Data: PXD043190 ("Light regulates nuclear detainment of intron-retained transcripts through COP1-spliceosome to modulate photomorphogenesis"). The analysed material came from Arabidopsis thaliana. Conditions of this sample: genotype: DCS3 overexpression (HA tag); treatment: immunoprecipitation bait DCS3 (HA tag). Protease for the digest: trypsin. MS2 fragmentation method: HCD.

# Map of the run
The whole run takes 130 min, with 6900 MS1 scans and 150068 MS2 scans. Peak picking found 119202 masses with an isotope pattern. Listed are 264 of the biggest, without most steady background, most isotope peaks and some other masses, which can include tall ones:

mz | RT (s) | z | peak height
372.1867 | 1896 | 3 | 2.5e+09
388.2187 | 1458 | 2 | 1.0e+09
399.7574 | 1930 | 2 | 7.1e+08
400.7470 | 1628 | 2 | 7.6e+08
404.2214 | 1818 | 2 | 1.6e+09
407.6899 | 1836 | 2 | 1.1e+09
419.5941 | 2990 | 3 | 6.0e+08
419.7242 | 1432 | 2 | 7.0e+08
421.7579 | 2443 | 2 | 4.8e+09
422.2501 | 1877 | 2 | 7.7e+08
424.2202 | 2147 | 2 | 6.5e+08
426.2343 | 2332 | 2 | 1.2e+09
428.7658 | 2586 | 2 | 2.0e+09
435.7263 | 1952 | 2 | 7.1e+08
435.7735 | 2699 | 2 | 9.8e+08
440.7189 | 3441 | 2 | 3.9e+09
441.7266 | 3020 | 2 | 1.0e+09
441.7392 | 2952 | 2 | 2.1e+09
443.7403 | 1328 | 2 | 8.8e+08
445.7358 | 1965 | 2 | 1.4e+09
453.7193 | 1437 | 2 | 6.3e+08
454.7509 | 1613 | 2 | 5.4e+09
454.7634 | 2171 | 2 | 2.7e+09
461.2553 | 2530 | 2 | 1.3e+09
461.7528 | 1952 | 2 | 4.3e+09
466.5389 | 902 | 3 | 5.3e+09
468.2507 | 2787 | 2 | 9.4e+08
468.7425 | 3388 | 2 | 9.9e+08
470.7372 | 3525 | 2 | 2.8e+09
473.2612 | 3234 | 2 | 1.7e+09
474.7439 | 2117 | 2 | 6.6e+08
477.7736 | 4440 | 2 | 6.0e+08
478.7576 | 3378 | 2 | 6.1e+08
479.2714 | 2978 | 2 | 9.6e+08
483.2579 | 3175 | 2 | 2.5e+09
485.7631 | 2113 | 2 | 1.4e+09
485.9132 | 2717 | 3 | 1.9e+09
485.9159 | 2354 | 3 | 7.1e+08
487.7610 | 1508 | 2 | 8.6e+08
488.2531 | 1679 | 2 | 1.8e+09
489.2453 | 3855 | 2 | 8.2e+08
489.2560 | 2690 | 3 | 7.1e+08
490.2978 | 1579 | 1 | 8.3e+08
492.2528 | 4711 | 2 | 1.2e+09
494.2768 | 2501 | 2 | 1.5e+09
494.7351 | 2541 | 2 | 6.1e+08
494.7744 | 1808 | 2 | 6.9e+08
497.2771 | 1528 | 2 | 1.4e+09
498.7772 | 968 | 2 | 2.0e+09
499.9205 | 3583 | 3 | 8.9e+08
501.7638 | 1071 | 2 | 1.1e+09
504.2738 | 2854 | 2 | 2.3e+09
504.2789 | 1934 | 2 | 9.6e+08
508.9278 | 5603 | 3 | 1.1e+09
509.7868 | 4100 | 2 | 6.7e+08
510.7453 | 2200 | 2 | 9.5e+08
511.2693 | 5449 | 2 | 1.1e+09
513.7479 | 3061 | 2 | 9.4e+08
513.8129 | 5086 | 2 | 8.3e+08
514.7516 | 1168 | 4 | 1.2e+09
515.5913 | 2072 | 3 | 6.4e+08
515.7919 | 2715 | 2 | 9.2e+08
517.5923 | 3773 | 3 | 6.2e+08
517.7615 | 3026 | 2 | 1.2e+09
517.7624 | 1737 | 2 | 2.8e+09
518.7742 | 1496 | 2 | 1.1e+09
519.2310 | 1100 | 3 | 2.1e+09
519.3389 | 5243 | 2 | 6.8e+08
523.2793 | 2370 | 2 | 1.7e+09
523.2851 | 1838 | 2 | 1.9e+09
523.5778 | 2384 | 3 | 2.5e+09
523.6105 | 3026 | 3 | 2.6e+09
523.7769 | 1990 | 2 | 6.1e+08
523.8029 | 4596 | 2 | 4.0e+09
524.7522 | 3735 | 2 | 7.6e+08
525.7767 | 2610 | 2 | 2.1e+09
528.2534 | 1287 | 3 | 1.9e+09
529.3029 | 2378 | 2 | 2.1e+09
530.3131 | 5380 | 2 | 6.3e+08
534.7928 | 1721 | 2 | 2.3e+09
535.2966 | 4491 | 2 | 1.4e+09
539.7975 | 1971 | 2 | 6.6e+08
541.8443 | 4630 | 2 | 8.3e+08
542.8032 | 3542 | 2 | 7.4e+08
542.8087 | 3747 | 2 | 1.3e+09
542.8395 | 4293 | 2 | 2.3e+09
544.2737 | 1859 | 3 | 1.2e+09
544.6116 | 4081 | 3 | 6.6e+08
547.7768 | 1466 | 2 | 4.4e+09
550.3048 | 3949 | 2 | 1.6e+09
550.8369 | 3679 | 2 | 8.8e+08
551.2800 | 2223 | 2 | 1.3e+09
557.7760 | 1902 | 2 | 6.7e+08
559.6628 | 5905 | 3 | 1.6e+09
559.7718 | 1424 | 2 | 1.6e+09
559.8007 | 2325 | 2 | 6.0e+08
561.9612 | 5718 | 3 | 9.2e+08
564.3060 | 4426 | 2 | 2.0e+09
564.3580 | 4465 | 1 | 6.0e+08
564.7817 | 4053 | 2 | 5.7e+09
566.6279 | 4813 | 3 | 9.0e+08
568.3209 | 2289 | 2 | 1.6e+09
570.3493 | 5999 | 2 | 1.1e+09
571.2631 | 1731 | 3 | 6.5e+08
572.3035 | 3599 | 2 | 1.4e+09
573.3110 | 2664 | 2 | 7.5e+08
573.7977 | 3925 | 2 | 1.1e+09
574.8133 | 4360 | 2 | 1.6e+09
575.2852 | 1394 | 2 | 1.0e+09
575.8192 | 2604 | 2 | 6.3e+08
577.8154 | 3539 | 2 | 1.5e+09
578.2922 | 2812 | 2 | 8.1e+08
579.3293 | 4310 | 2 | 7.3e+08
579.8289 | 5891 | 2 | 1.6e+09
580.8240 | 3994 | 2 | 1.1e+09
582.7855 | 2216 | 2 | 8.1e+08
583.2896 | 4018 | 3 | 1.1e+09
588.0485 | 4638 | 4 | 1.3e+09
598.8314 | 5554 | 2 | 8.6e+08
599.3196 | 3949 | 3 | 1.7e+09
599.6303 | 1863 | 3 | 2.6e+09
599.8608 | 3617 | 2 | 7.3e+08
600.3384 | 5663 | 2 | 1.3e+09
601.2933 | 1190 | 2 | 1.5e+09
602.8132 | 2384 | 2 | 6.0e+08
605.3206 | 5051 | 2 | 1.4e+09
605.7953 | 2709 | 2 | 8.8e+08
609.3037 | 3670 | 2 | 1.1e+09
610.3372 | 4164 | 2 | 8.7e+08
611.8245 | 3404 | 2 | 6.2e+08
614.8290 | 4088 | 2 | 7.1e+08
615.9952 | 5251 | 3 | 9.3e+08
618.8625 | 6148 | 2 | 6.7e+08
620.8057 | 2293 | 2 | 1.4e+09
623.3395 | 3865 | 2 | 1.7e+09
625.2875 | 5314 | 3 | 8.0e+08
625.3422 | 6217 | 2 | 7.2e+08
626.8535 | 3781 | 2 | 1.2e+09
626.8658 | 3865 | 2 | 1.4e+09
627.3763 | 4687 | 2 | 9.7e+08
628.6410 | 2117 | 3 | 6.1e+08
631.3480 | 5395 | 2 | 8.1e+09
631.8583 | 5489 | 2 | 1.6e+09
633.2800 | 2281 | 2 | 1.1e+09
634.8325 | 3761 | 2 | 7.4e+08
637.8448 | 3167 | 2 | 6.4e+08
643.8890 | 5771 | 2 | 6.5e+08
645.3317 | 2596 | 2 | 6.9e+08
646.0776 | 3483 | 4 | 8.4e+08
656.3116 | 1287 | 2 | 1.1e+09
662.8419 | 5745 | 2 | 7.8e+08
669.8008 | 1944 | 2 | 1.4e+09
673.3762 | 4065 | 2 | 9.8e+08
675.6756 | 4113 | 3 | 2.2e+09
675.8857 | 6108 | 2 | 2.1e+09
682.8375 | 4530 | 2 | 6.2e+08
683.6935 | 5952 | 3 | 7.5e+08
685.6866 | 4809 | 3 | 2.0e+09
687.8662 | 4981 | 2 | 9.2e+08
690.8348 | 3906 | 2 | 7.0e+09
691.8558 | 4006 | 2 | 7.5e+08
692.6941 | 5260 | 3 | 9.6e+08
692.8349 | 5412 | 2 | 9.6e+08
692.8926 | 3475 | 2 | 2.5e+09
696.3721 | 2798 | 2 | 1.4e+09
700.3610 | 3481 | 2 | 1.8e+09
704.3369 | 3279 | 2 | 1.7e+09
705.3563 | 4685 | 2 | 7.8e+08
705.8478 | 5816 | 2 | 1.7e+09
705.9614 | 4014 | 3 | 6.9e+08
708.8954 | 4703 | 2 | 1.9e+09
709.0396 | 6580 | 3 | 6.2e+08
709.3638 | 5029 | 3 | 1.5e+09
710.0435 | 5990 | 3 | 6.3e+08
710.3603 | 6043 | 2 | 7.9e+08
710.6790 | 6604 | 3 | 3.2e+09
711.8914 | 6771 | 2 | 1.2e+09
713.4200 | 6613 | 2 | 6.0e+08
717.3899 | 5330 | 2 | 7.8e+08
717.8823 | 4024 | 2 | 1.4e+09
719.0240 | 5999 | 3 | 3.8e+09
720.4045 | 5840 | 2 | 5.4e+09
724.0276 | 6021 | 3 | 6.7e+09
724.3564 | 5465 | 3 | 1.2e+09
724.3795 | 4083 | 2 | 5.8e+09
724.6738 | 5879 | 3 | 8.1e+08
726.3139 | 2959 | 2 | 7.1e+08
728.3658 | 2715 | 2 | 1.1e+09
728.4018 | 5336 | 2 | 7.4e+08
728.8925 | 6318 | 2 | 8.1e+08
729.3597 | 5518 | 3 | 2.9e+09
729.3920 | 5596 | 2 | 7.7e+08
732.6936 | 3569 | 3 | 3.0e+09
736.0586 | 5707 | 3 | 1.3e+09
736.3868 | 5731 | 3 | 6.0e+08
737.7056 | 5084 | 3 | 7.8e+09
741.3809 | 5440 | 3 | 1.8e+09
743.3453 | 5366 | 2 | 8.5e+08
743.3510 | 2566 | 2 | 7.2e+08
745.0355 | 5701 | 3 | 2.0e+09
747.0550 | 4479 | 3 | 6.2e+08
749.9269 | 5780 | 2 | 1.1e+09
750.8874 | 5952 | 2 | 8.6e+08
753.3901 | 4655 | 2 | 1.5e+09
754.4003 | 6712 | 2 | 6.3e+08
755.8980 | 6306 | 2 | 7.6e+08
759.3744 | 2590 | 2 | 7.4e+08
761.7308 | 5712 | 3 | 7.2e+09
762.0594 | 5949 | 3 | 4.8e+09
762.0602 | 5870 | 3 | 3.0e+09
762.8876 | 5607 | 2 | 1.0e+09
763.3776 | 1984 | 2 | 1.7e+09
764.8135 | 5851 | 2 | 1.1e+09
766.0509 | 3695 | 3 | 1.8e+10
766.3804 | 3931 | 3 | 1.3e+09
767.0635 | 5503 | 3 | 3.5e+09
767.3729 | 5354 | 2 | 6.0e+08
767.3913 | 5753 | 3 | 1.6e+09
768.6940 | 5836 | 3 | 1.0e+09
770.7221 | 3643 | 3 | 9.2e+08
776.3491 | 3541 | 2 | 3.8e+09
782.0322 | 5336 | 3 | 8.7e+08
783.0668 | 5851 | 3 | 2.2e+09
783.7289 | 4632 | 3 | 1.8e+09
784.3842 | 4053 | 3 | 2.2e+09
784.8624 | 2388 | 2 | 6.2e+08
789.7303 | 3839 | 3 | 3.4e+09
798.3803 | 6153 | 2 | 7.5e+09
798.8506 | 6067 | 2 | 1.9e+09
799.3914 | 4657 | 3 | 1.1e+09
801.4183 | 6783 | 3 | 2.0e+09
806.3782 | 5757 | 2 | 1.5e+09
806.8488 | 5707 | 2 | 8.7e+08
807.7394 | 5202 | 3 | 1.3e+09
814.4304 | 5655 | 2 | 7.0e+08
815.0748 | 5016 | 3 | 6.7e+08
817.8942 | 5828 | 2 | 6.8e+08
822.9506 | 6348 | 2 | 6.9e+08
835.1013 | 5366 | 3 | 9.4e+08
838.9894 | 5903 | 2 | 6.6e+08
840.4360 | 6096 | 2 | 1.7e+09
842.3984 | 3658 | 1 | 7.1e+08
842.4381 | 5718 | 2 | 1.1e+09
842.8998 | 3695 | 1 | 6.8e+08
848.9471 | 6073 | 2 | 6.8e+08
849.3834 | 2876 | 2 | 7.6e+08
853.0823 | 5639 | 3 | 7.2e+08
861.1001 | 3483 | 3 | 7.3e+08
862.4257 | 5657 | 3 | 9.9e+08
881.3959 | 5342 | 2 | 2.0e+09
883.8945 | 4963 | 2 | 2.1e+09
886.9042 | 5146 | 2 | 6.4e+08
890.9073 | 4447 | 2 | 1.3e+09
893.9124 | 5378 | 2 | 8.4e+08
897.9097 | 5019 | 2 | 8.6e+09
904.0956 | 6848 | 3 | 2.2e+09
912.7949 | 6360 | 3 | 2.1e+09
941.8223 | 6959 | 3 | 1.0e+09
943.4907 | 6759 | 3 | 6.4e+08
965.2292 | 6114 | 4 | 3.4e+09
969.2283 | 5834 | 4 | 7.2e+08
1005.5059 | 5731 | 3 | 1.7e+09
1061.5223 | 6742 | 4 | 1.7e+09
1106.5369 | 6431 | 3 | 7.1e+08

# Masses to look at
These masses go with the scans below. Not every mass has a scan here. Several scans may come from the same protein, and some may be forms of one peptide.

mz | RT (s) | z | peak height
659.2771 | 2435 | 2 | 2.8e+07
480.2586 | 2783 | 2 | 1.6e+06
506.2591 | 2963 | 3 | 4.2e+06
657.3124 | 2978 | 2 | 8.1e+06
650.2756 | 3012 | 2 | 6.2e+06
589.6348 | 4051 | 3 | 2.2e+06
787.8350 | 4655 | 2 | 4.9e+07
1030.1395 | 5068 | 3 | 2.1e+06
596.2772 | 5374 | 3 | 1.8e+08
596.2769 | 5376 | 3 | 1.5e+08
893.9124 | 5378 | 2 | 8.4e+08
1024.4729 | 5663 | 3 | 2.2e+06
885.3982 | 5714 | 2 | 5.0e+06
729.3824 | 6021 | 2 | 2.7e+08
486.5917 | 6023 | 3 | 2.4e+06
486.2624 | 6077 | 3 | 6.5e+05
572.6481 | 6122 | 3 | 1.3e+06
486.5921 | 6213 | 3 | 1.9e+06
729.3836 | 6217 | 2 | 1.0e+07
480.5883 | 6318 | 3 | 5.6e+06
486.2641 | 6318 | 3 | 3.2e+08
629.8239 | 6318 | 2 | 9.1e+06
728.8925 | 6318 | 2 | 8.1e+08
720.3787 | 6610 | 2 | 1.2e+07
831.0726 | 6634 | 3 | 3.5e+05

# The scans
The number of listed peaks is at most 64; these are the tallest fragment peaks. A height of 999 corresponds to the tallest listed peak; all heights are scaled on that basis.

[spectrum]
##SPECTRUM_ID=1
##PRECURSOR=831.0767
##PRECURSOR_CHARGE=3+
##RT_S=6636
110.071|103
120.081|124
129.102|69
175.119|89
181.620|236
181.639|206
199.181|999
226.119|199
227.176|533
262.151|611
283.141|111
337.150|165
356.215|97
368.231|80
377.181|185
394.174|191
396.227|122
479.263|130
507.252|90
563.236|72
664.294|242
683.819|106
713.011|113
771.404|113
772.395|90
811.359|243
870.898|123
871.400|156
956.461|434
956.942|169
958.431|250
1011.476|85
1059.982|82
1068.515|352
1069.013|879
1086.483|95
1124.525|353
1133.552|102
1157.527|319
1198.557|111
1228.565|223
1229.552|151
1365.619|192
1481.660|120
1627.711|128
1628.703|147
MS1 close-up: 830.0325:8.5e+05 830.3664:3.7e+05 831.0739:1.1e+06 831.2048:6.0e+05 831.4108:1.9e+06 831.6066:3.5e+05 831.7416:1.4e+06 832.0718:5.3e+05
Likeliest peptide: IIEPQGLIFDHAAQFFTADDSR
Estimated confidence: 99%
Source protein: AT3g04650/F7O18_13 (At3g04650, Q9SR09)
Peak identities: {"110.071": "Imm-H", "120.081": "Imm-F", "175.119": "y1", "199.181": "a2", "226.119": "int. PQ", "227.176": "b2", "262.151": "y2", "283.141": "int. PQG", "356.215": "b3", "377.181": "y3", "396.227": "int. PQGL", "563.236": "y5", "664.294": "y6", "811.359": "y7", "870.898": "y15++", "871.400": "y15++ isotope", "958.431": "y8", "1011.476": "y18-NH3++", "1059.982": "y19-NH3++", "1068.515": "y19++", "1069.013": "y19++ isotope", "1086.483": "y9", "1124.525": "y20-NH3++", "1157.527": "y10", "1228.565": "y11", "1365.619": "y12", "1627.711": "y14", "1628.703": "y14 isotope"}

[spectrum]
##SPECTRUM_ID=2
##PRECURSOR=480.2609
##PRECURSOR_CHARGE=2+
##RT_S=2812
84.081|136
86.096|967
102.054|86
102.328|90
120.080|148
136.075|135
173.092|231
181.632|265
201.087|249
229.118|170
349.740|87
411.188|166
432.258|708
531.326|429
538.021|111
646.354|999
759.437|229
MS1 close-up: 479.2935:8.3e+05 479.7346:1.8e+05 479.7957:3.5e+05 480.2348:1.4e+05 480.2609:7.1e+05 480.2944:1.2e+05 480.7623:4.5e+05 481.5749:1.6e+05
Likeliest peptide: EAIDVGLSR
Estimated confidence: 99%
Source protein: Probable helicase MAGATAMA 3 (MAA3, B6SFA4)
Peak identities: {"86.096": "Imm-L/I", "102.054": "a1", "173.092": "a2", "201.087": "b2", "229.118": "int. ID", "411.188": "b4-H2O", "432.258": "y4", "531.326": "y5", "646.354": "y6", "759.437": "y7"}

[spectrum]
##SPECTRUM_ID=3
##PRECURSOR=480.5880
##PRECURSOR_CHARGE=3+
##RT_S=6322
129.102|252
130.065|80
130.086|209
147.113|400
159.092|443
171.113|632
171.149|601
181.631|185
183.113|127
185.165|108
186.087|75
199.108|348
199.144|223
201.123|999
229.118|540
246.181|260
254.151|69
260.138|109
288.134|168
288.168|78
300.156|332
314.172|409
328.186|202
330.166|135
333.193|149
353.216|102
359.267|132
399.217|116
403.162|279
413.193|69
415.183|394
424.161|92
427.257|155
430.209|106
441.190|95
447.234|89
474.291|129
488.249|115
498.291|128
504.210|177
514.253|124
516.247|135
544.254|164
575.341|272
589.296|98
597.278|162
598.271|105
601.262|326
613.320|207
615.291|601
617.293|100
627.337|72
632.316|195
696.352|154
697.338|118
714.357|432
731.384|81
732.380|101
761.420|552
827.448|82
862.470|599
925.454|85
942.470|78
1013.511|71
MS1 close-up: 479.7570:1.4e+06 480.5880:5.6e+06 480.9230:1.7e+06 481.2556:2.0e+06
Likeliest peptide: unidentified

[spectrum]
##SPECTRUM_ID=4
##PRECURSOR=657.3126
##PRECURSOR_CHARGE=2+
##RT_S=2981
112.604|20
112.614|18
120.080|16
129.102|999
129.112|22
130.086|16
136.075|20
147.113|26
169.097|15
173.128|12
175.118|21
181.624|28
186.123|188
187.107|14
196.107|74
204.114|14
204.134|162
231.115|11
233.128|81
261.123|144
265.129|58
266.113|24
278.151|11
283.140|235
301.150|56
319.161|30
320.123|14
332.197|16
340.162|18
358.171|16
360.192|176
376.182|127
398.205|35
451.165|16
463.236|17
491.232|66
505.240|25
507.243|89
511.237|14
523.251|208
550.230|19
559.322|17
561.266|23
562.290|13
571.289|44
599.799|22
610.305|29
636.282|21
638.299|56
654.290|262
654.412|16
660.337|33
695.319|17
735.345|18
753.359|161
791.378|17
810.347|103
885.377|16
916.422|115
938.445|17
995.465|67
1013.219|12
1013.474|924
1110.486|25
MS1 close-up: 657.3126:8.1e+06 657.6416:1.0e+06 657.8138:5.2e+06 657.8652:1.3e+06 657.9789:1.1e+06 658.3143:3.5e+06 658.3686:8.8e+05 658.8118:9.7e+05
Likeliest peptide: DGKPYVMFGDGK
Estimated confidence: 99%
Source protein: Divinyl chlorophyllide a 8-vinyl-reductase, chloroplastic (DVR, Q1H537)
Peak identities: {"120.080": "Imm-F", "129.102": "y1-H2O", "130.086": "y1-NH3", "136.075": "Imm-Y", "147.113": "y1", "186.123": "y2-H2O", "187.107": "y2-NH3", "204.134": "y2", "231.115": "int. VM", "233.128": "int. PY-CO", "261.123": "int. PY", "283.140": "b3-H2O", "301.150": "b3", "319.161": "y3", "320.123": "int. FGD", "358.171": "y4-H2O", "360.192": "int. PYV", "376.182": "y4", "398.205": "b4", "451.165": "int. MFGD", "491.232": "int. PYVM", "505.240": "y5-H2O", "507.243": "y9++", "523.251": "y5", "561.266": "b5", "571.289": "y10++", "599.799": "y11++", "636.282": "y6-H2O", "638.299": "int. PYVMF", "654.290": "y6", "660.337": "b6", "695.319": "int. PYVMFG", "735.345": "y7-H2O", "753.359": "y7", "791.378": "b7", "916.422": "y8", "938.445": "b8", "995.465": "b9", "1013.474": "y9", "1110.486": "b10"}

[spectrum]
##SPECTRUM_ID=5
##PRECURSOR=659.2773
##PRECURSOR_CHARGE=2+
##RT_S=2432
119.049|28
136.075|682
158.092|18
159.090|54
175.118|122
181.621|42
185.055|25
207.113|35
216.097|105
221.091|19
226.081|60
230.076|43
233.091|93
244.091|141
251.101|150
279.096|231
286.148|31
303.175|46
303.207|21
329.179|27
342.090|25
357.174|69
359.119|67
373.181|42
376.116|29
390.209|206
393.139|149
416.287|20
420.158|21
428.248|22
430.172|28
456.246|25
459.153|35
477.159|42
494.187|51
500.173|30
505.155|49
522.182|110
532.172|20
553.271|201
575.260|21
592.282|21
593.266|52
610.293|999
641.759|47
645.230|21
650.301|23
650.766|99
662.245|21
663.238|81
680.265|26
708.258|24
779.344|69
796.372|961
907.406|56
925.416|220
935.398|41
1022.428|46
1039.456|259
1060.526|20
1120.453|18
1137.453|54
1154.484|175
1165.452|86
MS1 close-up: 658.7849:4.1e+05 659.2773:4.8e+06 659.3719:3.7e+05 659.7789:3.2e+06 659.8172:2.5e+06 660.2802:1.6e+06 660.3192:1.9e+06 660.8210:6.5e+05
Likeliest peptide: YDNEWGYSQR
Estimated confidence: 99%
Source protein: Glyceraldehyde-3-phosphate dehydrogenase GAPA1, chloroplastic (GAPA1, P25856) (or a close relative)
Peak identities: {"136.075": "Imm-Y", "158.092": "y1-NH3", "159.090": "Imm-W", "175.118": "y1", "216.097": "int. SQ", "221.091": "int. GY", "226.081": "int. NE-H2O", "230.076": "int. DN", "244.091": "int. NE", "251.101": "a2", "279.096": "b2", "286.148": "y2-NH3", "303.175": "y2", "359.119": "int. DNE", "373.181": "y3-NH3", "376.116": "b3-NH3", "390.209": "y3", "393.139": "b3", "430.172": "int. NEW", "494.187": "a4", "505.155": "b4-NH3", "522.182": "b4", "553.271": "y4", "592.282": "y5-H2O", "593.266": "y5-NH3", "610.293": "y5", "650.766": "prec-NH3++", "680.265": "a5", "708.258": "b5", "779.344": "y6-NH3", "796.372": "y6", "907.406": "y7-H2O", "925.416": "y7", "1022.428": "y8-NH3", "1039.456": "y8", "1137.453": "y9-NH3", "1154.484": "y9"}

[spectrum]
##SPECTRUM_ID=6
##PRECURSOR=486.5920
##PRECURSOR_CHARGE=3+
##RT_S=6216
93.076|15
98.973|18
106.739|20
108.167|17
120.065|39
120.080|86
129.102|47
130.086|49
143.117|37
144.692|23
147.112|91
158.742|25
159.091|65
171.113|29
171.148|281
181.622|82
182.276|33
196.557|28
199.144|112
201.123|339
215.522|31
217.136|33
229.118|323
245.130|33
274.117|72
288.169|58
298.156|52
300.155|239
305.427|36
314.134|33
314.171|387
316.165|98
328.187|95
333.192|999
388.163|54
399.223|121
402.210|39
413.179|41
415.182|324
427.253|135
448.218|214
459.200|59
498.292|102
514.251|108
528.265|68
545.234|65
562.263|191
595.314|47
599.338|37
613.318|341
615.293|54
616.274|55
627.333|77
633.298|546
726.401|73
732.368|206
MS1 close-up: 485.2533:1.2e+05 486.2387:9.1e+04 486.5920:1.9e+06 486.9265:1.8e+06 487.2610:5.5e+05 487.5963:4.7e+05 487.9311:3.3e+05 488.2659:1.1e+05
Likeliest peptide: VVDLADIVANN(deam)WK
Estimated confidence: 99%
Source protein: Glyceraldehyde-3-phosphate dehydrogenase GAPA1, chloroplastic (GAPA1, P25856) (or a close relative)
Peak identities: {"129.102": "y1-H2O", "130.086": "y1-NH3", "143.117": "int. VA-CO", "147.112": "y1", "159.091": "Imm-W", "171.113": "int. VA", "171.148": "a2", "199.144": "b2", "201.123": "int. DL-CO", "229.118": "int. DL", "300.155": "int. DLA", "314.171": "b3", "316.165": "y2-NH3", "328.187": "int. VDL", "333.192": "y2", "399.223": "int. VDLA", "415.182": "int. DLAD", "427.253": "b4", "448.218": "y3", "498.292": "b5", "545.234": "y4-NH3", "562.263": "y4", "595.314": "b6-H2O", "613.318": "b6", "616.274": "y5-NH3", "633.298": "y5", "726.401": "b7", "732.368": "y6"}

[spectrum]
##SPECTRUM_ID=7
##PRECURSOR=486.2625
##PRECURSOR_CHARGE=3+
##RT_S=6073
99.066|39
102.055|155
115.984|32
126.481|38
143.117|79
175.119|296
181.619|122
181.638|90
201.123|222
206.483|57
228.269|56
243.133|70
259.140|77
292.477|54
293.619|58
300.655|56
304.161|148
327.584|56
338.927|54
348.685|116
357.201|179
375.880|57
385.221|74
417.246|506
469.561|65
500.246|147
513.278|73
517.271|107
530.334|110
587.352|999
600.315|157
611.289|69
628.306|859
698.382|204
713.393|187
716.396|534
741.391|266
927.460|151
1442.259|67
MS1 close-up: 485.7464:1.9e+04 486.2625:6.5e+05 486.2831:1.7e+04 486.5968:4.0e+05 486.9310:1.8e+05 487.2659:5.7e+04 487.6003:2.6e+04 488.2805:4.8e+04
Likeliest peptide: DIRDQLEGLLER
Estimated confidence: 99%
Source protein: Pre-mRNA-splicing factor ATP-dependent RNA helicase DEAH1 (ESP3, Q8VY00) (or a close relative)
Peak identities: {"102.055": "Imm-E", "175.119": "y1", "201.123": "a2", "243.133": "int. LE", "304.161": "y2", "385.221": "b3", "417.246": "y3", "500.246": "b4", "513.278": "int. IRDQ", "530.334": "y4", "587.352": "y5", "600.315": "a5", "628.306": "b5", "698.382": "y6-H2O", "713.393": "a6", "716.396": "y6", "741.391": "b6", "927.460": "b8"}

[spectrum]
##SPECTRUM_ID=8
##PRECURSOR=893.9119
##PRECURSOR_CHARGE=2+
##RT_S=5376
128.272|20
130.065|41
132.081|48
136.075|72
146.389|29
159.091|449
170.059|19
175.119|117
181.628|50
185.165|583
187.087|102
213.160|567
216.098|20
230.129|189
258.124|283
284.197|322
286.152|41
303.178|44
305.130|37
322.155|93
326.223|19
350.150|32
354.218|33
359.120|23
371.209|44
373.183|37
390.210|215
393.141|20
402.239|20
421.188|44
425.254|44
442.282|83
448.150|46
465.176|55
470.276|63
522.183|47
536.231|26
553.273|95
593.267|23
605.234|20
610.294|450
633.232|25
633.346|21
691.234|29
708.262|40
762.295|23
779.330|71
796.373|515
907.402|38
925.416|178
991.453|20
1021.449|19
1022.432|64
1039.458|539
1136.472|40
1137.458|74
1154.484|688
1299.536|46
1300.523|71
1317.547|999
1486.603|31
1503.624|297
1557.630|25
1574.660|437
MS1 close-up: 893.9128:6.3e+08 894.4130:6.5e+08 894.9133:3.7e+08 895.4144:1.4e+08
Relative to scan 5, the neutral mass is about 469.27 Da heavier. The peaks in common include scan 5's y2, y3, y4, y5, y6, y7, y8 and y9. Shifted by that mass: that scan's b4 to 991.453 (b8 here).
Likeliest peptide: VIAWYDNEWGYSQR
Estimated confidence: 99%
Source protein: Glyceraldehyde-3-phosphate dehydrogenase GAPA1, chloroplastic (GAPA1, P25856) (or a close relative)
Peak identities: {"136.075": "Imm-Y", "159.091": "Imm-W", "175.119": "y1", "185.165": "a2", "213.160": "b2", "216.098": "int. SQ", "230.129": "int. AW-CO", "258.124": "int. AW", "284.197": "b3", "286.152": "y2-NH3", "303.178": "y2", "322.155": "int. WY-CO", "350.150": "int. WY", "359.120": "int. DNE", "371.209": "int. IAW", "373.183": "y3-NH3", "390.210": "y3", "393.141": "int. YDN", "421.188": "int. AWY", "442.282": "a4", "465.176": "int. WYD", "470.276": "b4", "522.183": "int. YDNE", "553.273": "y4", "593.267": "y5-NH3", "610.294": "y5", "633.346": "b5", "779.330": "y12-NH3++", "796.373": "y6", "907.402": "y7-H2O", "925.416": "y7", "991.453": "b8", "1021.449": "y8-H2O", "1022.432": "y8-NH3", "1039.458": "y8", "1136.472": "y9-H2O", "1137.458": "y9-NH3", "1154.484": "y9", "1299.536": "y10-H2O", "1300.523": "y10-NH3", "1317.547": "y10", "1486.603": "y11-NH3", "1503.624": "y11", "1557.630": "y12-NH3", "1574.660": "y12"}

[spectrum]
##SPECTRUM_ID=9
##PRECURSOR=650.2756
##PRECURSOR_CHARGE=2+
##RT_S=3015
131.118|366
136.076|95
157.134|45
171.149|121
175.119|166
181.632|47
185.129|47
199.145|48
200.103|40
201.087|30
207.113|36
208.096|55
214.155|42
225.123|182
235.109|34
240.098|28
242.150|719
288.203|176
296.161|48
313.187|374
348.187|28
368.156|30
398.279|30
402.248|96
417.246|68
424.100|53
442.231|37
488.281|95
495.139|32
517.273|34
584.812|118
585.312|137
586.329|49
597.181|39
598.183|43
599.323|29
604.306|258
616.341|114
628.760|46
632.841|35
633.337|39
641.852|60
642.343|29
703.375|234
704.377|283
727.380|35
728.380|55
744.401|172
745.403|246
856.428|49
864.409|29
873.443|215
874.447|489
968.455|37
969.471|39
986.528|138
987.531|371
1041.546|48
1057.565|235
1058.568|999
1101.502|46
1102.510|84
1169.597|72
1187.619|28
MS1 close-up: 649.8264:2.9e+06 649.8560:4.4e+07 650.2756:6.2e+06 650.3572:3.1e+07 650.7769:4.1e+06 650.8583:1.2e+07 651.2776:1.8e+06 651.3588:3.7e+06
Likeliest peptide: none found
Some peaks fit a peptide that may have been co-isolated: LQALEQQAELR (2+), giving y1 175.119, b2 242.150, y2 288.203, b3 313.187, y3 417.246, y4 488.281, y5 616.341, y6 744.401, y7 873.443, y8 986.528, y9 1057.565

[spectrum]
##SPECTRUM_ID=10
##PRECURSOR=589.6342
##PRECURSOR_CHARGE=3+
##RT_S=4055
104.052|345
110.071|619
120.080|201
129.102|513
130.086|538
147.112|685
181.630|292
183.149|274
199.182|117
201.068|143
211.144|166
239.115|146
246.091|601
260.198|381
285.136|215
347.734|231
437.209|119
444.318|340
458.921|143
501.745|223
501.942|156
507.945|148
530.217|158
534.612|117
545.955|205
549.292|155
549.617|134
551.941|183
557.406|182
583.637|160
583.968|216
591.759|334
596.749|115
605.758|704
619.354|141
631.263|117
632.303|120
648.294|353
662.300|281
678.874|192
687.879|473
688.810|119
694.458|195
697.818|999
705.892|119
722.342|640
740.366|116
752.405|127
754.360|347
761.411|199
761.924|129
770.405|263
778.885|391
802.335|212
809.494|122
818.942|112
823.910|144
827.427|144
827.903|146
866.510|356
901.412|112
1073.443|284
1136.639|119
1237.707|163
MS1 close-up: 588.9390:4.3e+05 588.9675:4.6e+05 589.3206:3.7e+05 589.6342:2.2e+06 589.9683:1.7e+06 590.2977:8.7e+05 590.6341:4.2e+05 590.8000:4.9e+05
Likeliest peptide: MNFHTGNVGDHIALLK
Estimated confidence: 90%
Source protein: Pre-mRNA-splicing factor ATP-dependent RNA helicase DEAH1 (ESP3, Q8VY00)
Peak identities: {"104.052": "Imm-M", "110.071": "Imm-H", "120.080": "Imm-F", "129.102": "y1-H2O", "130.086": "y1-NH3", "147.112": "y1", "239.115": "int. HT", "246.091": "b2", "260.198": "y2", "285.136": "int. FH", "347.734": "y6++", "444.318": "y4", "458.921": "y13+++", "507.945": "y14+++", "530.217": "b4", "545.955": "y15+++", "557.406": "y5", "583.637": "prec-H2O+++", "583.968": "prec-NH3+++", "596.749": "b11-H2O++", "605.758": "b11++", "619.354": "y12++", "631.263": "b5", "662.300": "b12++", "678.874": "y13-H2O++", "687.879": "y13++", "688.810": "b13-H2O++", "694.458": "y6", "697.818": "b13++", "752.405": "y14-H2O++", "754.360": "b14++", "761.411": "y14++", "802.335": "b7", "809.494": "y7", "866.510": "y8", "901.412": "b8", "1073.443": "b10", "1136.639": "y11", "1237.707": "y12"}

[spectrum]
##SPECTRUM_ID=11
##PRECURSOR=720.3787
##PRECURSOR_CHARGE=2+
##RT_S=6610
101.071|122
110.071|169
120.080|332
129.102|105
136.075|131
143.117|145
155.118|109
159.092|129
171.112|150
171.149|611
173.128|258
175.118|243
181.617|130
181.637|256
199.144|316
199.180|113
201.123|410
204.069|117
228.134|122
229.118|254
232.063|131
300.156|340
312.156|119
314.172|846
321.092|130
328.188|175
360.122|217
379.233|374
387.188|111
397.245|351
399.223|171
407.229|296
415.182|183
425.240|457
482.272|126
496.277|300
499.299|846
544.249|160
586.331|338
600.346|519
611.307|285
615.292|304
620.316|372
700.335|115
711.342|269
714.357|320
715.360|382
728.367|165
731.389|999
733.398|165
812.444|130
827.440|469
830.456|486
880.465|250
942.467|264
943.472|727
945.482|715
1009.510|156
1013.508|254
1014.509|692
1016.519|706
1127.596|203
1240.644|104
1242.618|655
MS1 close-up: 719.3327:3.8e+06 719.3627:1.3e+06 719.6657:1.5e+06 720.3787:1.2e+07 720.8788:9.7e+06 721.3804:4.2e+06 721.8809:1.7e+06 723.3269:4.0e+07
Likeliest peptide: VVDLADIVAN(-nh3)NWK
Estimated confidence: 35%
Alternative assignments: VVDLADIVANN(-nh3)WK, probability 35%; something unlisted, probability 30%
Positional isomers that this scan does not fully resolve.
Source protein: Glyceraldehyde-3-phosphate dehydrogenase GAPA1, chloroplastic (GAPA1, P25856) (or a close relative), if the peptide is right
Peak identities (top candidate): {"129.102": "y1-H2O", "159.092": "Imm-W", "171.149": "a2", "199.144": "b2", "314.172": "b3", "544.249": "y4", "615.292": "y5", "714.357": "y6", "827.440": "y7", "942.467": "y8", "1013.508": "y9"}

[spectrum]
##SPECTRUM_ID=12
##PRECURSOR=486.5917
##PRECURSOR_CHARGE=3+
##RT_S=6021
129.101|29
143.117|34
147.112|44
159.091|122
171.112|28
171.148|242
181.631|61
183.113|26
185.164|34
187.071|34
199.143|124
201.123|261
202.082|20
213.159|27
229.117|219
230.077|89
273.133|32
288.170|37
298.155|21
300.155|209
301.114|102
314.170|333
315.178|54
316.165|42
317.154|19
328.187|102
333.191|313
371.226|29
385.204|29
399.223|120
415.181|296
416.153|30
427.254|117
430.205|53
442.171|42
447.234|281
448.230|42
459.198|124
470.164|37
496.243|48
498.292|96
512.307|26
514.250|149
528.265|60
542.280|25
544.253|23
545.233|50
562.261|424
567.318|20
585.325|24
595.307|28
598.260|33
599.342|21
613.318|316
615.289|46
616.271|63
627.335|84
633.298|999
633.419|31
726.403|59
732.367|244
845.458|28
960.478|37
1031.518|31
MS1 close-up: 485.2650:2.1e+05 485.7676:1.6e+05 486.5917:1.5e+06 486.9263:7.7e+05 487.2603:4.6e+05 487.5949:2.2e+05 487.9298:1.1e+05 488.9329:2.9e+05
The same precursor as scan 6, but 3 min earlier. A modification may sit on another residue here, which would move the fragments between the two sites. Recurring here: that scan's b5, b6, b7, y1, y2, y4, y5 and y6.
Likeliest peptide: VVDLADIVAN(deam)NWK
Estimated confidence: 95%
Alternative assignments: VVDLADIVANN(deam)WK, probability 5%
Positional isomers that this scan does not fully resolve.
Source protein: Glyceraldehyde-3-phosphate dehydrogenase GAPA1, chloroplastic (GAPA1, P25856) (or a close relative)
Peak identities (top candidate): {"129.101": "y1-H2O", "143.117": "int. VA-CO", "147.112": "y1", "159.091": "Imm-W", "171.112": "int. VA", "171.148": "a2", "185.164": "int. IV-CO", "187.071": "int. AD", "199.143": "b2", "201.123": "int. DL-CO", "202.082": "int. N(deam)N-CO", "213.159": "int. IV", "229.117": "int. DL", "230.077": "int. N(deam)N", "300.155": "int. DLA", "301.114": "int. AN(deam)N", "314.170": "b3", "316.165": "y2-NH3", "317.154": "y5++", "328.187": "int. VDL", "333.191": "y2", "399.223": "int. VDLA", "415.181": "int. DLAD", "416.153": "int. N(deam)NW", "427.254": "b4", "430.205": "y3-NH3", "447.234": "y3", "498.292": "b5", "544.253": "y4-H2O", "545.233": "y4-NH3", "562.261": "y4", "585.325": "a6", "595.307": "b6-H2O", "613.318": "b6", "616.271": "y5-NH3", "633.298": "y5", "726.403": "b7", "732.367": "y6", "845.458": "y7", "960.478": "y8", "1031.518": "y9"}

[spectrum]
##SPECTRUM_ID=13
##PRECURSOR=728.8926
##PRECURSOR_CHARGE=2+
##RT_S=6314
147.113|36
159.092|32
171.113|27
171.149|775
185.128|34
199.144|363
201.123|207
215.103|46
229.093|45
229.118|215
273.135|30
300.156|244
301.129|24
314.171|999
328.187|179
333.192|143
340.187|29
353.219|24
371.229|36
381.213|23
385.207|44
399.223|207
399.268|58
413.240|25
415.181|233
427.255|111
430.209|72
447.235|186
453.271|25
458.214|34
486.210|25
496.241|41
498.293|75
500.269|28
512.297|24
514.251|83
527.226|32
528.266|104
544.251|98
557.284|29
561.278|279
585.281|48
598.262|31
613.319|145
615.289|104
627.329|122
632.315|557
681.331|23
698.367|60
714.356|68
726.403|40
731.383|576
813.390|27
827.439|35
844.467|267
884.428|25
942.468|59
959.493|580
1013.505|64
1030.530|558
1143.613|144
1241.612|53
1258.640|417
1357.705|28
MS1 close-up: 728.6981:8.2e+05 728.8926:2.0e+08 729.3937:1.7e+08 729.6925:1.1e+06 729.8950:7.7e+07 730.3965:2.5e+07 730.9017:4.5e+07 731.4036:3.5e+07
Relative to scan 12, the neutral mass is about 0.98 Da lighter. The peaks in common include that scan's b3, b4, b5, b6, b7, y1, y2 and y3. Moved by the same mass: that scan's y4 to 561.278, y5 to 632.315, y6 to 731.383, y7 to 844.467, y8 to 959.493.
Likeliest peptide: VVDLADIVANNWK
Estimated confidence: 99%
Source protein: Glyceraldehyde-3-phosphate dehydrogenase GAPA1, chloroplastic (GAPA1, P25856) (or a close relative)
Peak identities: {"147.113": "y1", "159.092": "Imm-W", "171.113": "int. VA", "171.149": "a2", "185.128": "int. LA", "199.144": "b2", "201.123": "int. DL-CO", "215.103": "int. VD", "229.093": "int. NN", "229.118": "int. DL", "273.135": "int. NW-CO", "300.156": "int. DLA", "301.129": "int. NW", "314.171": "b3", "328.187": "int. VDL", "333.192": "y2", "399.223": "int. VDLA", "413.240": "int. LADI", "415.181": "int. DLAD", "427.255": "b4", "430.209": "y3-NH3", "447.235": "y3", "486.210": "int. ANNW", "498.293": "b5", "544.251": "y4-NH3", "561.278": "y4", "613.319": "b6", "615.289": "y5-NH3", "632.315": "y5", "714.356": "y6-NH3", "726.403": "b7", "731.383": "y6", "827.439": "y7-NH3", "844.467": "y7", "942.468": "y8-NH3", "959.493": "y8", "1013.505": "y9-NH3", "1030.530": "y9", "1143.613": "y10", "1241.612": "y11-NH3", "1258.640": "y11", "1357.705": "y12"}

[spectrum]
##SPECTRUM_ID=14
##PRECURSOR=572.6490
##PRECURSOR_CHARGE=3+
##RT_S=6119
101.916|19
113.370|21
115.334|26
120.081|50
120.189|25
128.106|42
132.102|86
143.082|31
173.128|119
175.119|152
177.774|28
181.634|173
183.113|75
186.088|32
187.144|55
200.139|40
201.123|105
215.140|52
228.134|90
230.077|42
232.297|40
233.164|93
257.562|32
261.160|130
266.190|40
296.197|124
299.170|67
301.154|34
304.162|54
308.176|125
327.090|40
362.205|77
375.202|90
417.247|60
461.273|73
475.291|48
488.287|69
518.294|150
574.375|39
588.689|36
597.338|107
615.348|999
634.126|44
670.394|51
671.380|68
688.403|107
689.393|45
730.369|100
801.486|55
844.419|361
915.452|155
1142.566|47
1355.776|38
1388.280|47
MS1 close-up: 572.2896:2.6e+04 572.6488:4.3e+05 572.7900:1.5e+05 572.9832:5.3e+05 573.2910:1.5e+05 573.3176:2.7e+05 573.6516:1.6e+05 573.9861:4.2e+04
Likeliest peptide: VTLFLNLANDPTIER
Estimated confidence: 99%
Source protein: V-type proton ATPase subunit B2 (VHA-B2, Q9SZN1) (or a close relative)
Peak identities: {"120.081": "Imm-F", "173.128": "a2", "175.119": "y1", "183.113": "b2-H2O", "186.088": "int. AN", "187.144": "int. TL-CO", "200.139": "int. LN-CO", "201.123": "b2", "215.140": "int. TL", "228.134": "int. LN", "230.077": "int. ND", "233.164": "int. LF-CO", "261.160": "int. LF", "296.197": "b3-H2O", "299.170": "y5-H2O++", "304.162": "y2", "308.176": "y5++", "362.205": "int. TLF", "375.202": "int. FLN", "417.247": "y3", "461.273": "b4", "475.291": "int. TLFL", "488.287": "int. LFLN", "518.294": "y4", "597.338": "y5-H2O", "615.348": "y5", "670.394": "b6-H2O", "671.380": "b6-NH3", "688.403": "b6", "730.369": "y6", "801.486": "b7", "844.419": "y7", "915.452": "y8", "1142.566": "y10"}

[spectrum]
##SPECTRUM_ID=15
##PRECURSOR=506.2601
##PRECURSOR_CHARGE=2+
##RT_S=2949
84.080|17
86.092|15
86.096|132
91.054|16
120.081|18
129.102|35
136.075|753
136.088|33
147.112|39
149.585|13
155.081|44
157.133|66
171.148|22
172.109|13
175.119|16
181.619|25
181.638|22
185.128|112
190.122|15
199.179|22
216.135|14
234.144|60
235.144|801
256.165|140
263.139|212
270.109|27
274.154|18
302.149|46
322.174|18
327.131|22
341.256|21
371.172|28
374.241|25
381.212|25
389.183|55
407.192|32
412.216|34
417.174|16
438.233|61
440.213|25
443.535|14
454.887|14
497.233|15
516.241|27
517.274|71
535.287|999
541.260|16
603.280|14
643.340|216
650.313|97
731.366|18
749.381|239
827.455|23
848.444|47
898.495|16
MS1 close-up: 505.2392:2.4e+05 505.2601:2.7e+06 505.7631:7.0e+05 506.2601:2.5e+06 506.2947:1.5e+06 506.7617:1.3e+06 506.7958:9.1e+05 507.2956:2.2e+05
Likeliest peptide: YVVDPGFSK
Estimated confidence: 99%
Source protein: Pre-mRNA-splicing factor ATP-dependent RNA helicase DEAH1 (ESP3, Q8VY00) (or a close relative)
Peak identities: {"84.080": "Imm-K-NH3", "120.081": "Imm-F", "129.102": "y1-H2O", "136.075": "Imm-Y", "147.112": "y1", "155.081": "int. PG", "216.135": "y2-H2O", "234.144": "y2", "235.144": "a2", "263.139": "b2", "270.109": "int. DPG", "302.149": "int. PGF", "381.212": "y3", "389.183": "int. PGFS", "417.174": "int. DPGF", "438.233": "y4", "517.274": "y5-H2O", "535.287": "y5", "650.313": "y6", "731.366": "y7-H2O", "749.381": "y7", "848.444": "y8"}

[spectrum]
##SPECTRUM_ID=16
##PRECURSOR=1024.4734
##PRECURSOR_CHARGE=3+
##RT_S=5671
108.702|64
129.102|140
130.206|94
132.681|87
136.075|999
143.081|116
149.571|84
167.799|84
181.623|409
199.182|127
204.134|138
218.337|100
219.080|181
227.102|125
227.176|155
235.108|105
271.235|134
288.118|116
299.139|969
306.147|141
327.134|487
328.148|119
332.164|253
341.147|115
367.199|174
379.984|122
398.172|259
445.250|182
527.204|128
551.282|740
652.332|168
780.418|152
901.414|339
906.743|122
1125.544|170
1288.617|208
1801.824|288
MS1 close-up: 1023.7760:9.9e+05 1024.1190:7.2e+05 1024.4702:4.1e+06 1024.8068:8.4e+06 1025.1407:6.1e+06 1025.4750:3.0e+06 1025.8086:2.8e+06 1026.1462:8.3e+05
Likeliest peptide: YYAAESMLILDPETGEYSEEKTPSYGK
Estimated confidence: 90%
Source protein: Divinyl chlorophyllide a 8-vinyl-reductase, chloroplastic (DVR, Q1H537)
Peak identities: {"129.102": "y1-H2O", "136.075": "Imm-Y", "143.081": "int. AA", "199.182": "int. LI-CO", "204.134": "y2", "219.080": "int. SM", "227.102": "int. PE", "227.176": "int. LI", "235.108": "int. YA", "288.118": "int. AES", "299.139": "a2", "306.147": "int. YAA", "327.134": "b2", "332.164": "int. SML", "367.199": "y3", "398.172": "b3", "445.250": "int. SMLI", "551.282": "y5", "652.332": "y6", "901.414": "y16++", "1125.544": "y10", "1288.617": "y11", "1801.824": "y16"}

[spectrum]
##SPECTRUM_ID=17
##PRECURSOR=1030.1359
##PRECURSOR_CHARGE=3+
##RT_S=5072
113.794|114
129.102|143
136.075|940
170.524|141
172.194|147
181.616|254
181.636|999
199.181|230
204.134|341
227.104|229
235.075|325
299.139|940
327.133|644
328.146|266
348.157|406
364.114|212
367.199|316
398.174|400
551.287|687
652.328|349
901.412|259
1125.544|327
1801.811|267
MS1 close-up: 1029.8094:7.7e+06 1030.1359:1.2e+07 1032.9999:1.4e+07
Likeliest peptide: YYAAESM(ox)LILDPETGEYSEEKTPSYGK selected as M+1
Estimated confidence: 90%
Source protein: Divinyl chlorophyllide a 8-vinyl-reductase, chloroplastic (DVR, Q1H537)
Peak identities: {"129.102": "y1-H2O", "136.075": "Imm-Y", "204.134": "y2", "227.104": "int. PE", "235.075": "int. SM(ox)", "299.139": "a2", "327.133": "b2", "348.157": "int. SM(ox)L", "367.199": "y3", "398.174": "b3", "551.287": "y5", "652.328": "y6", "901.412": "y16++", "1125.544": "y10", "1801.811": "y16"}

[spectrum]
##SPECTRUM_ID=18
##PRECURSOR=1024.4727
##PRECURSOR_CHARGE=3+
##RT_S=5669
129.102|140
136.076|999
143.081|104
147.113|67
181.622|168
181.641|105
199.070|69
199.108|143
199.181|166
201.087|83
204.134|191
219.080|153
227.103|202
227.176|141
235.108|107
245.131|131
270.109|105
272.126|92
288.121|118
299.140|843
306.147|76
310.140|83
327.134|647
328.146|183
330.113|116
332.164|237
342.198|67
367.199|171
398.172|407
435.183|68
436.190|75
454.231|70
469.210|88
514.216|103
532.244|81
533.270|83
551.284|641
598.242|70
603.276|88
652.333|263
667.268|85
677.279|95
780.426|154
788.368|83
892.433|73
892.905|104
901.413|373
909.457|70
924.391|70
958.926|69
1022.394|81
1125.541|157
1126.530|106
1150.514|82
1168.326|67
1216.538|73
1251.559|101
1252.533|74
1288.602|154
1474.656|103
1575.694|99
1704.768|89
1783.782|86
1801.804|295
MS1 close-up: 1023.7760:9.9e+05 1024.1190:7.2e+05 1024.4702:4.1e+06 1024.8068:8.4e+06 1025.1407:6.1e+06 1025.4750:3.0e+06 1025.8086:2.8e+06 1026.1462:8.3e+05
The same precursor as scan 16 and at about the same time. Shared peaks include scan 16's y2, y3, y5, y6, y10, y11, y16 and y16++.
Likeliest peptide: YYAAESMLILDPETGEYSEEKTPSYGK
Estimated confidence: 99%
Source protein: Divinyl chlorophyllide a 8-vinyl-reductase, chloroplastic (DVR, Q1H537)
Peak identities: {"129.102": "y1-H2O", "136.076": "Imm-Y", "143.081": "int. AA", "147.113": "y1", "199.108": "int. TP", "199.181": "int. LI-CO", "201.087": "int. AE", "204.134": "y2", "219.080": "int. SM", "227.103": "int. PE", "227.176": "int. LI", "235.108": "int. YA", "245.131": "int. ML", "270.109": "int. AES-H2O", "272.126": "int. AAE", "288.121": "int. AES", "299.140": "a2", "306.147": "int. YAA", "327.134": "b2", "332.164": "int. SML", "367.199": "y3", "398.172": "b3", "454.231": "y4", "469.210": "b4", "514.216": "int. PETGE", "533.270": "y5-H2O", "551.284": "y5", "598.242": "b5", "652.333": "y6", "667.268": "b6-H2O", "677.279": "int. PETGEY", "780.426": "y7", "788.368": "y14++", "892.433": "y8-NH3", "892.905": "y16-NH3++", "901.413": "y16++", "909.457": "y8", "958.926": "y17++", "1125.541": "y10", "1288.602": "y11", "1474.656": "y13", "1575.694": "y14", "1704.768": "y15", "1783.782": "b16", "1801.804": "y16"}

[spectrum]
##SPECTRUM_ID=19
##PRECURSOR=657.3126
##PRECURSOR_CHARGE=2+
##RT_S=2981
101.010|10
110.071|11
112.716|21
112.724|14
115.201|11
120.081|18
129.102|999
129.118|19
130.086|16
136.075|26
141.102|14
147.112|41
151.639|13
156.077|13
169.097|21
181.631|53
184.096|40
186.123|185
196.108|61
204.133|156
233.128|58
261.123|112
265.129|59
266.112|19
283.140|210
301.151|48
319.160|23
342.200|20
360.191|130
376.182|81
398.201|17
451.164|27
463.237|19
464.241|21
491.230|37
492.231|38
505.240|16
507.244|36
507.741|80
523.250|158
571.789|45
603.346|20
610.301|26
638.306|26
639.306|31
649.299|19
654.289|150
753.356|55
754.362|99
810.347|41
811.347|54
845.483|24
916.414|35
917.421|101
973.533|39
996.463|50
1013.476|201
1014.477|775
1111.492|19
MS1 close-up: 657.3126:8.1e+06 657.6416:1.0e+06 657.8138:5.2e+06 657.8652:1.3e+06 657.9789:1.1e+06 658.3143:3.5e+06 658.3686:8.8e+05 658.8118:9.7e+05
The same precursor as scan 4 and at about the same time. Recurring here: scan 4's y3, y4, y5, y6, y7, y8, y9 and y9++.
Likeliest peptide: DGKPYVMFGDGK
Estimated confidence: 99%
Source protein: Divinyl chlorophyllide a 8-vinyl-reductase, chloroplastic (DVR, Q1H537)
Peak identities: {"120.081": "Imm-F", "129.102": "y1-H2O", "130.086": "y1-NH3", "136.075": "Imm-Y", "147.112": "y1", "186.123": "y2-H2O", "204.133": "y2", "283.140": "b3-H2O", "301.151": "b3", "319.160": "y3", "360.191": "int. PYV", "376.182": "y4", "398.201": "b4", "451.164": "int. MFGD", "491.230": "int. PYVM", "505.240": "y5-H2O", "507.244": "y9++", "523.250": "y5", "654.289": "y6", "753.356": "y7", "916.414": "y8", "1013.476": "y9"}

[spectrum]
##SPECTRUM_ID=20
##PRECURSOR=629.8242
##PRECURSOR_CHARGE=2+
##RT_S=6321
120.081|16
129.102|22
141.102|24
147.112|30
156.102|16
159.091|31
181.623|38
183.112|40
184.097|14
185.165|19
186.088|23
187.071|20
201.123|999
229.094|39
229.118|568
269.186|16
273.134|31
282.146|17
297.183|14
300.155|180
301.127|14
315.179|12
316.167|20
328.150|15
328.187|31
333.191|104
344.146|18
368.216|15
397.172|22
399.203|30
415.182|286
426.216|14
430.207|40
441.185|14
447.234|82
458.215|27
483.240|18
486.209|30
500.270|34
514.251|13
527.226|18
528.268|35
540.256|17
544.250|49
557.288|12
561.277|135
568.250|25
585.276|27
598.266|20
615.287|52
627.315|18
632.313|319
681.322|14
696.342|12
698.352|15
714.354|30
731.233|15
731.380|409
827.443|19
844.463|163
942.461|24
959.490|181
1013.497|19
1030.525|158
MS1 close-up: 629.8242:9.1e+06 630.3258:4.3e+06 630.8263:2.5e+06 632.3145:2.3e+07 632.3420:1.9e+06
Compared with scan 13, this peptide measures about 198.14 Da lighter. The two peak together, so the shorter may have broken off the longer in the ion source. Recurring here: scan 13's y2, y3, y4, y5, y6, y7, y8 and y9. Moved by the same mass: scan 13's b4 to 229.118 (b2 here), b5 to 300.155 (b3 here), b6 to 415.182 (b4 here), b7 to 528.268 (b5 here).
Likeliest peptide: DLADIVANNWK
Estimated confidence: 99%
Source protein: Glyceraldehyde-3-phosphate dehydrogenase GAPA1, chloroplastic (GAPA1, P25856) (or a close relative)
Peak identities: {"129.102": "y1-H2O", "147.112": "y1", "159.091": "Imm-W", "186.088": "int. AN", "187.071": "int. AD", "201.123": "a2", "229.094": "int. NN", "229.118": "b2", "273.134": "int. NW-CO", "282.146": "b3-H2O", "300.155": "b3", "301.127": "int. NW", "315.179": "y2-H2O", "316.167": "y2-NH3", "328.187": "int. DIV", "333.191": "y2", "397.172": "b4-H2O", "415.182": "b4", "430.207": "y3-NH3", "447.234": "y3", "486.209": "int. ANNW", "500.270": "a5", "528.268": "b5", "544.250": "y4-NH3", "561.277": "y4", "615.287": "y5-NH3", "632.313": "y5", "714.354": "y6-NH3", "731.380": "y6", "827.443": "y7-NH3", "844.463": "y7", "942.461": "y8-NH3", "959.490": "y8", "1013.497": "y9-NH3", "1030.525": "y9"}

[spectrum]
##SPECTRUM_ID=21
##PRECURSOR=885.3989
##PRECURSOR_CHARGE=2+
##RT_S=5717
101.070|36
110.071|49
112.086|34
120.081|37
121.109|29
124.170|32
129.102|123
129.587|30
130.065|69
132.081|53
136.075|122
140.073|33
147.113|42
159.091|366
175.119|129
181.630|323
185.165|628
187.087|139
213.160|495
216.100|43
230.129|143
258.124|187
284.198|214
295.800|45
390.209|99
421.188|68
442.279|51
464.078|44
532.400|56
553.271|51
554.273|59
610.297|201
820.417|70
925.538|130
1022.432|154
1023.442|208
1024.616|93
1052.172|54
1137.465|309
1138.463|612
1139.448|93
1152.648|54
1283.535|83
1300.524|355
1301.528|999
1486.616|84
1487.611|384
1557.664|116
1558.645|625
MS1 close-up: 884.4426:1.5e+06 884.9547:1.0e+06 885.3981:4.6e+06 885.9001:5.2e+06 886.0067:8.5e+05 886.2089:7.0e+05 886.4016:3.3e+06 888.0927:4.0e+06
Against scan 8, the neutral mass is about 17.03 Da lighter. The peaks in common include that scan's b2, b3, y1, y3, y4 and y5. Shifted by that mass: that scan's y8 to 1022.432, y9 to 1137.465, y10 to 1300.524, y11 to 1486.616, y12 to 1557.664.
Likeliest peptide: VIAWYDN(-nh3)EWGYSQR
Estimated confidence: 70%
Alternative assignments: something unlisted, probability 30%
Source protein: Glyceraldehyde-3-phosphate dehydrogenase GAPA1, chloroplastic (GAPA1, P25856) (or a close relative), if the peptide is right
Peak identities: {"101.070": "Imm-Q", "112.086": "Imm-R-NH3", "136.075": "Imm-Y", "159.091": "Imm-W", "175.119": "y1", "185.165": "a2", "213.160": "b2", "284.198": "b3", "390.209": "y3", "421.188": "int. AWY", "553.271": "y4", "610.297": "y5", "1022.432": "y8", "1137.465": "y9", "1300.524": "y10", "1486.616": "y11", "1557.664": "y12"}

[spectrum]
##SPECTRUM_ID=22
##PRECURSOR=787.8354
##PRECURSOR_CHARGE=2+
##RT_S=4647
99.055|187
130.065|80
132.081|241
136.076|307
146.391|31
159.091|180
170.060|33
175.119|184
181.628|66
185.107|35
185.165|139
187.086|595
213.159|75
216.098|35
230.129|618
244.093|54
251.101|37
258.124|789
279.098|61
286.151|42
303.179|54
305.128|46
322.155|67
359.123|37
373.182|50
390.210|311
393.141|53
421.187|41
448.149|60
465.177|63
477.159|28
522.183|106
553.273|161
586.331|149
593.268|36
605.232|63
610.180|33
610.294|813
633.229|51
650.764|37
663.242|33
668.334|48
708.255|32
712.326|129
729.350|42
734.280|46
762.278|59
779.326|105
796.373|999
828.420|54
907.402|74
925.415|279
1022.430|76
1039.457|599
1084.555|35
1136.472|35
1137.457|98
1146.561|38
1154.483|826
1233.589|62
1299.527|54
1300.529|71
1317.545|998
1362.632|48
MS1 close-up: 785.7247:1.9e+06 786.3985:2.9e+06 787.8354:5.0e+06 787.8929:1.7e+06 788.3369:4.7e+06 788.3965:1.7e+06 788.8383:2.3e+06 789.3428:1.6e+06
Compared with scan 8, the neutral mass is about 212.15 Da lighter. Recurring here: scan 8's y3, y4, y5, y6, y7, y8, y9 and y10. Moved by the same mass: scan 8's b4 to 258.124 (b2 here), b5 to 421.187 (b3 here).
Likeliest peptide: AWYDNEWGYSQR
Estimated confidence: 99%
Source protein: Glyceraldehyde-3-phosphate dehydrogenase GAPA1, chloroplastic (GAPA1, P25856) (or a close relative)
Peak identities: {"136.076": "Imm-Y", "159.091": "Imm-W", "175.119": "y1", "216.098": "int. SQ", "230.129": "a2", "244.093": "int. NE", "251.101": "int. YS", "258.124": "b2", "279.098": "int. YD", "286.151": "y2-NH3", "303.179": "y2", "373.182": "y3-NH3", "390.210": "y3", "393.141": "int. YDN", "421.187": "b3", "465.177": "int. WYD", "522.183": "int. YDNE", "553.273": "y4", "593.268": "y5-NH3", "610.294": "y5", "633.229": "b5-NH3", "650.764": "y10-NH3++", "762.278": "b6-NH3", "779.326": "prec-NH3++", "796.373": "y6", "907.402": "y7-H2O", "925.415": "y7", "1022.430": "y8-NH3", "1039.457": "y8", "1136.472": "y9-H2O", "1137.457": "y9-NH3", "1154.483": "y9", "1299.527": "y10-H2O", "1300.529": "y10-NH3", "1317.545": "y10"}

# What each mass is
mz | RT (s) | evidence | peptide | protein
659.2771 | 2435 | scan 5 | YDNEWGYSQR | GAPA1 (or a close relative)
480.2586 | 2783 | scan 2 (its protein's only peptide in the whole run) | EAIDVGLSR | MAA3 (rests on one peptide)
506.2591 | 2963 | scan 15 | YVVDPGFSK | ESP3 (or a close relative)
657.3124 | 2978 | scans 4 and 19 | DGKPYVMFGDGK | DVR
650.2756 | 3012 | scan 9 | not assigned | -
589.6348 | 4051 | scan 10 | MNFHTGNVGDHIALLK | ESP3
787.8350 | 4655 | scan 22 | AWYDNEWGYSQR | GAPA1 (or a close relative)
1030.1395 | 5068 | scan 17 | YYAAESM(ox)LILDPETGEYSEEKTPSYGK selected as M+1 | DVR
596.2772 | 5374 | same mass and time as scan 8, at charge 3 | VIAWYDNEWGYSQR | GAPA1 (or a close relative)
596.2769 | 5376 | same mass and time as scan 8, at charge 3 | VIAWYDNEWGYSQR | GAPA1 (or a close relative)
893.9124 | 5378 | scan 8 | VIAWYDNEWGYSQR | GAPA1 (or a close relative)
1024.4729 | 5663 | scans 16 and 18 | YYAAESMLILDPETGEYSEEKTPSYGK | DVR
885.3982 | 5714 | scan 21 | VIAWYDN(-nh3)EWGYSQR (uncertain) | GAPA1 (or a close relative), if the peptide is right
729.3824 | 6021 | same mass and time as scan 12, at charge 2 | VVDLADIVAN(deam)NWK (site uncertain) | GAPA1 (or a close relative)
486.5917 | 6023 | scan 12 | VVDLADIVAN(deam)NWK (site uncertain) | GAPA1 (or a close relative)
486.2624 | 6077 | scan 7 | DIRDQLEGLLER | ESP3 (or a close relative)
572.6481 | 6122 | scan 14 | VTLFLNLANDPTIER | VHA-B2 (or a close relative)
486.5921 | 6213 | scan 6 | VVDLADIVANN(deam)WK | GAPA1 (or a close relative)
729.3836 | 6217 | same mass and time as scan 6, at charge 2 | VVDLADIVANN(deam)WK | GAPA1 (or a close relative)
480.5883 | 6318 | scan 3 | not assigned | -
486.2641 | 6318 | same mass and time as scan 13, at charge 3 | VVDLADIVANNWK | GAPA1 (or a close relative)
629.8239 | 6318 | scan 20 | DLADIVANNWK | GAPA1 (or a close relative)
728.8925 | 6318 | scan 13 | VVDLADIVANNWK | GAPA1 (or a close relative)
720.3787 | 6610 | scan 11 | VVDLADIVAN(-nh3)NWK (only a guess) | GAPA1 (or a close relative), if the peptide is right
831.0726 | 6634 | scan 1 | IIEPQGLIFDHAAQFFTADDSR | AT3g04650/F7O18_13 (Q9SR09)

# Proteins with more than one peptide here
- Scans 4, 16, 17, 18 and 19: 2 peptides of Divinyl chlorophyllide a 8-vinyl-reductase, chloroplastic (DVR, Q1H537). These scans cover residues 260-271 and 366-392 of its 417 residues.
- Scans 5, 6, 8, 12, 13, 20 and 22: 5 peptides of Glyceraldehyde-3-phosphate dehydrogenase GAPA1, chloroplastic (GAPA1, P25856). These scans cover residues 370-396 of its 396 residues. Each could also come from a close relative. Scans 11 and 21 may belong here too.
- Scans 7, 10 and 15: 3 peptides of Pre-mRNA-splicing factor ATP-dependent RNA helicase DEAH1 (ESP3, Q8VY00). These scans cover residues 692-700, 873-888 and 918-929 of its 1044 residues. 2 of the peptides could also come from a close relative.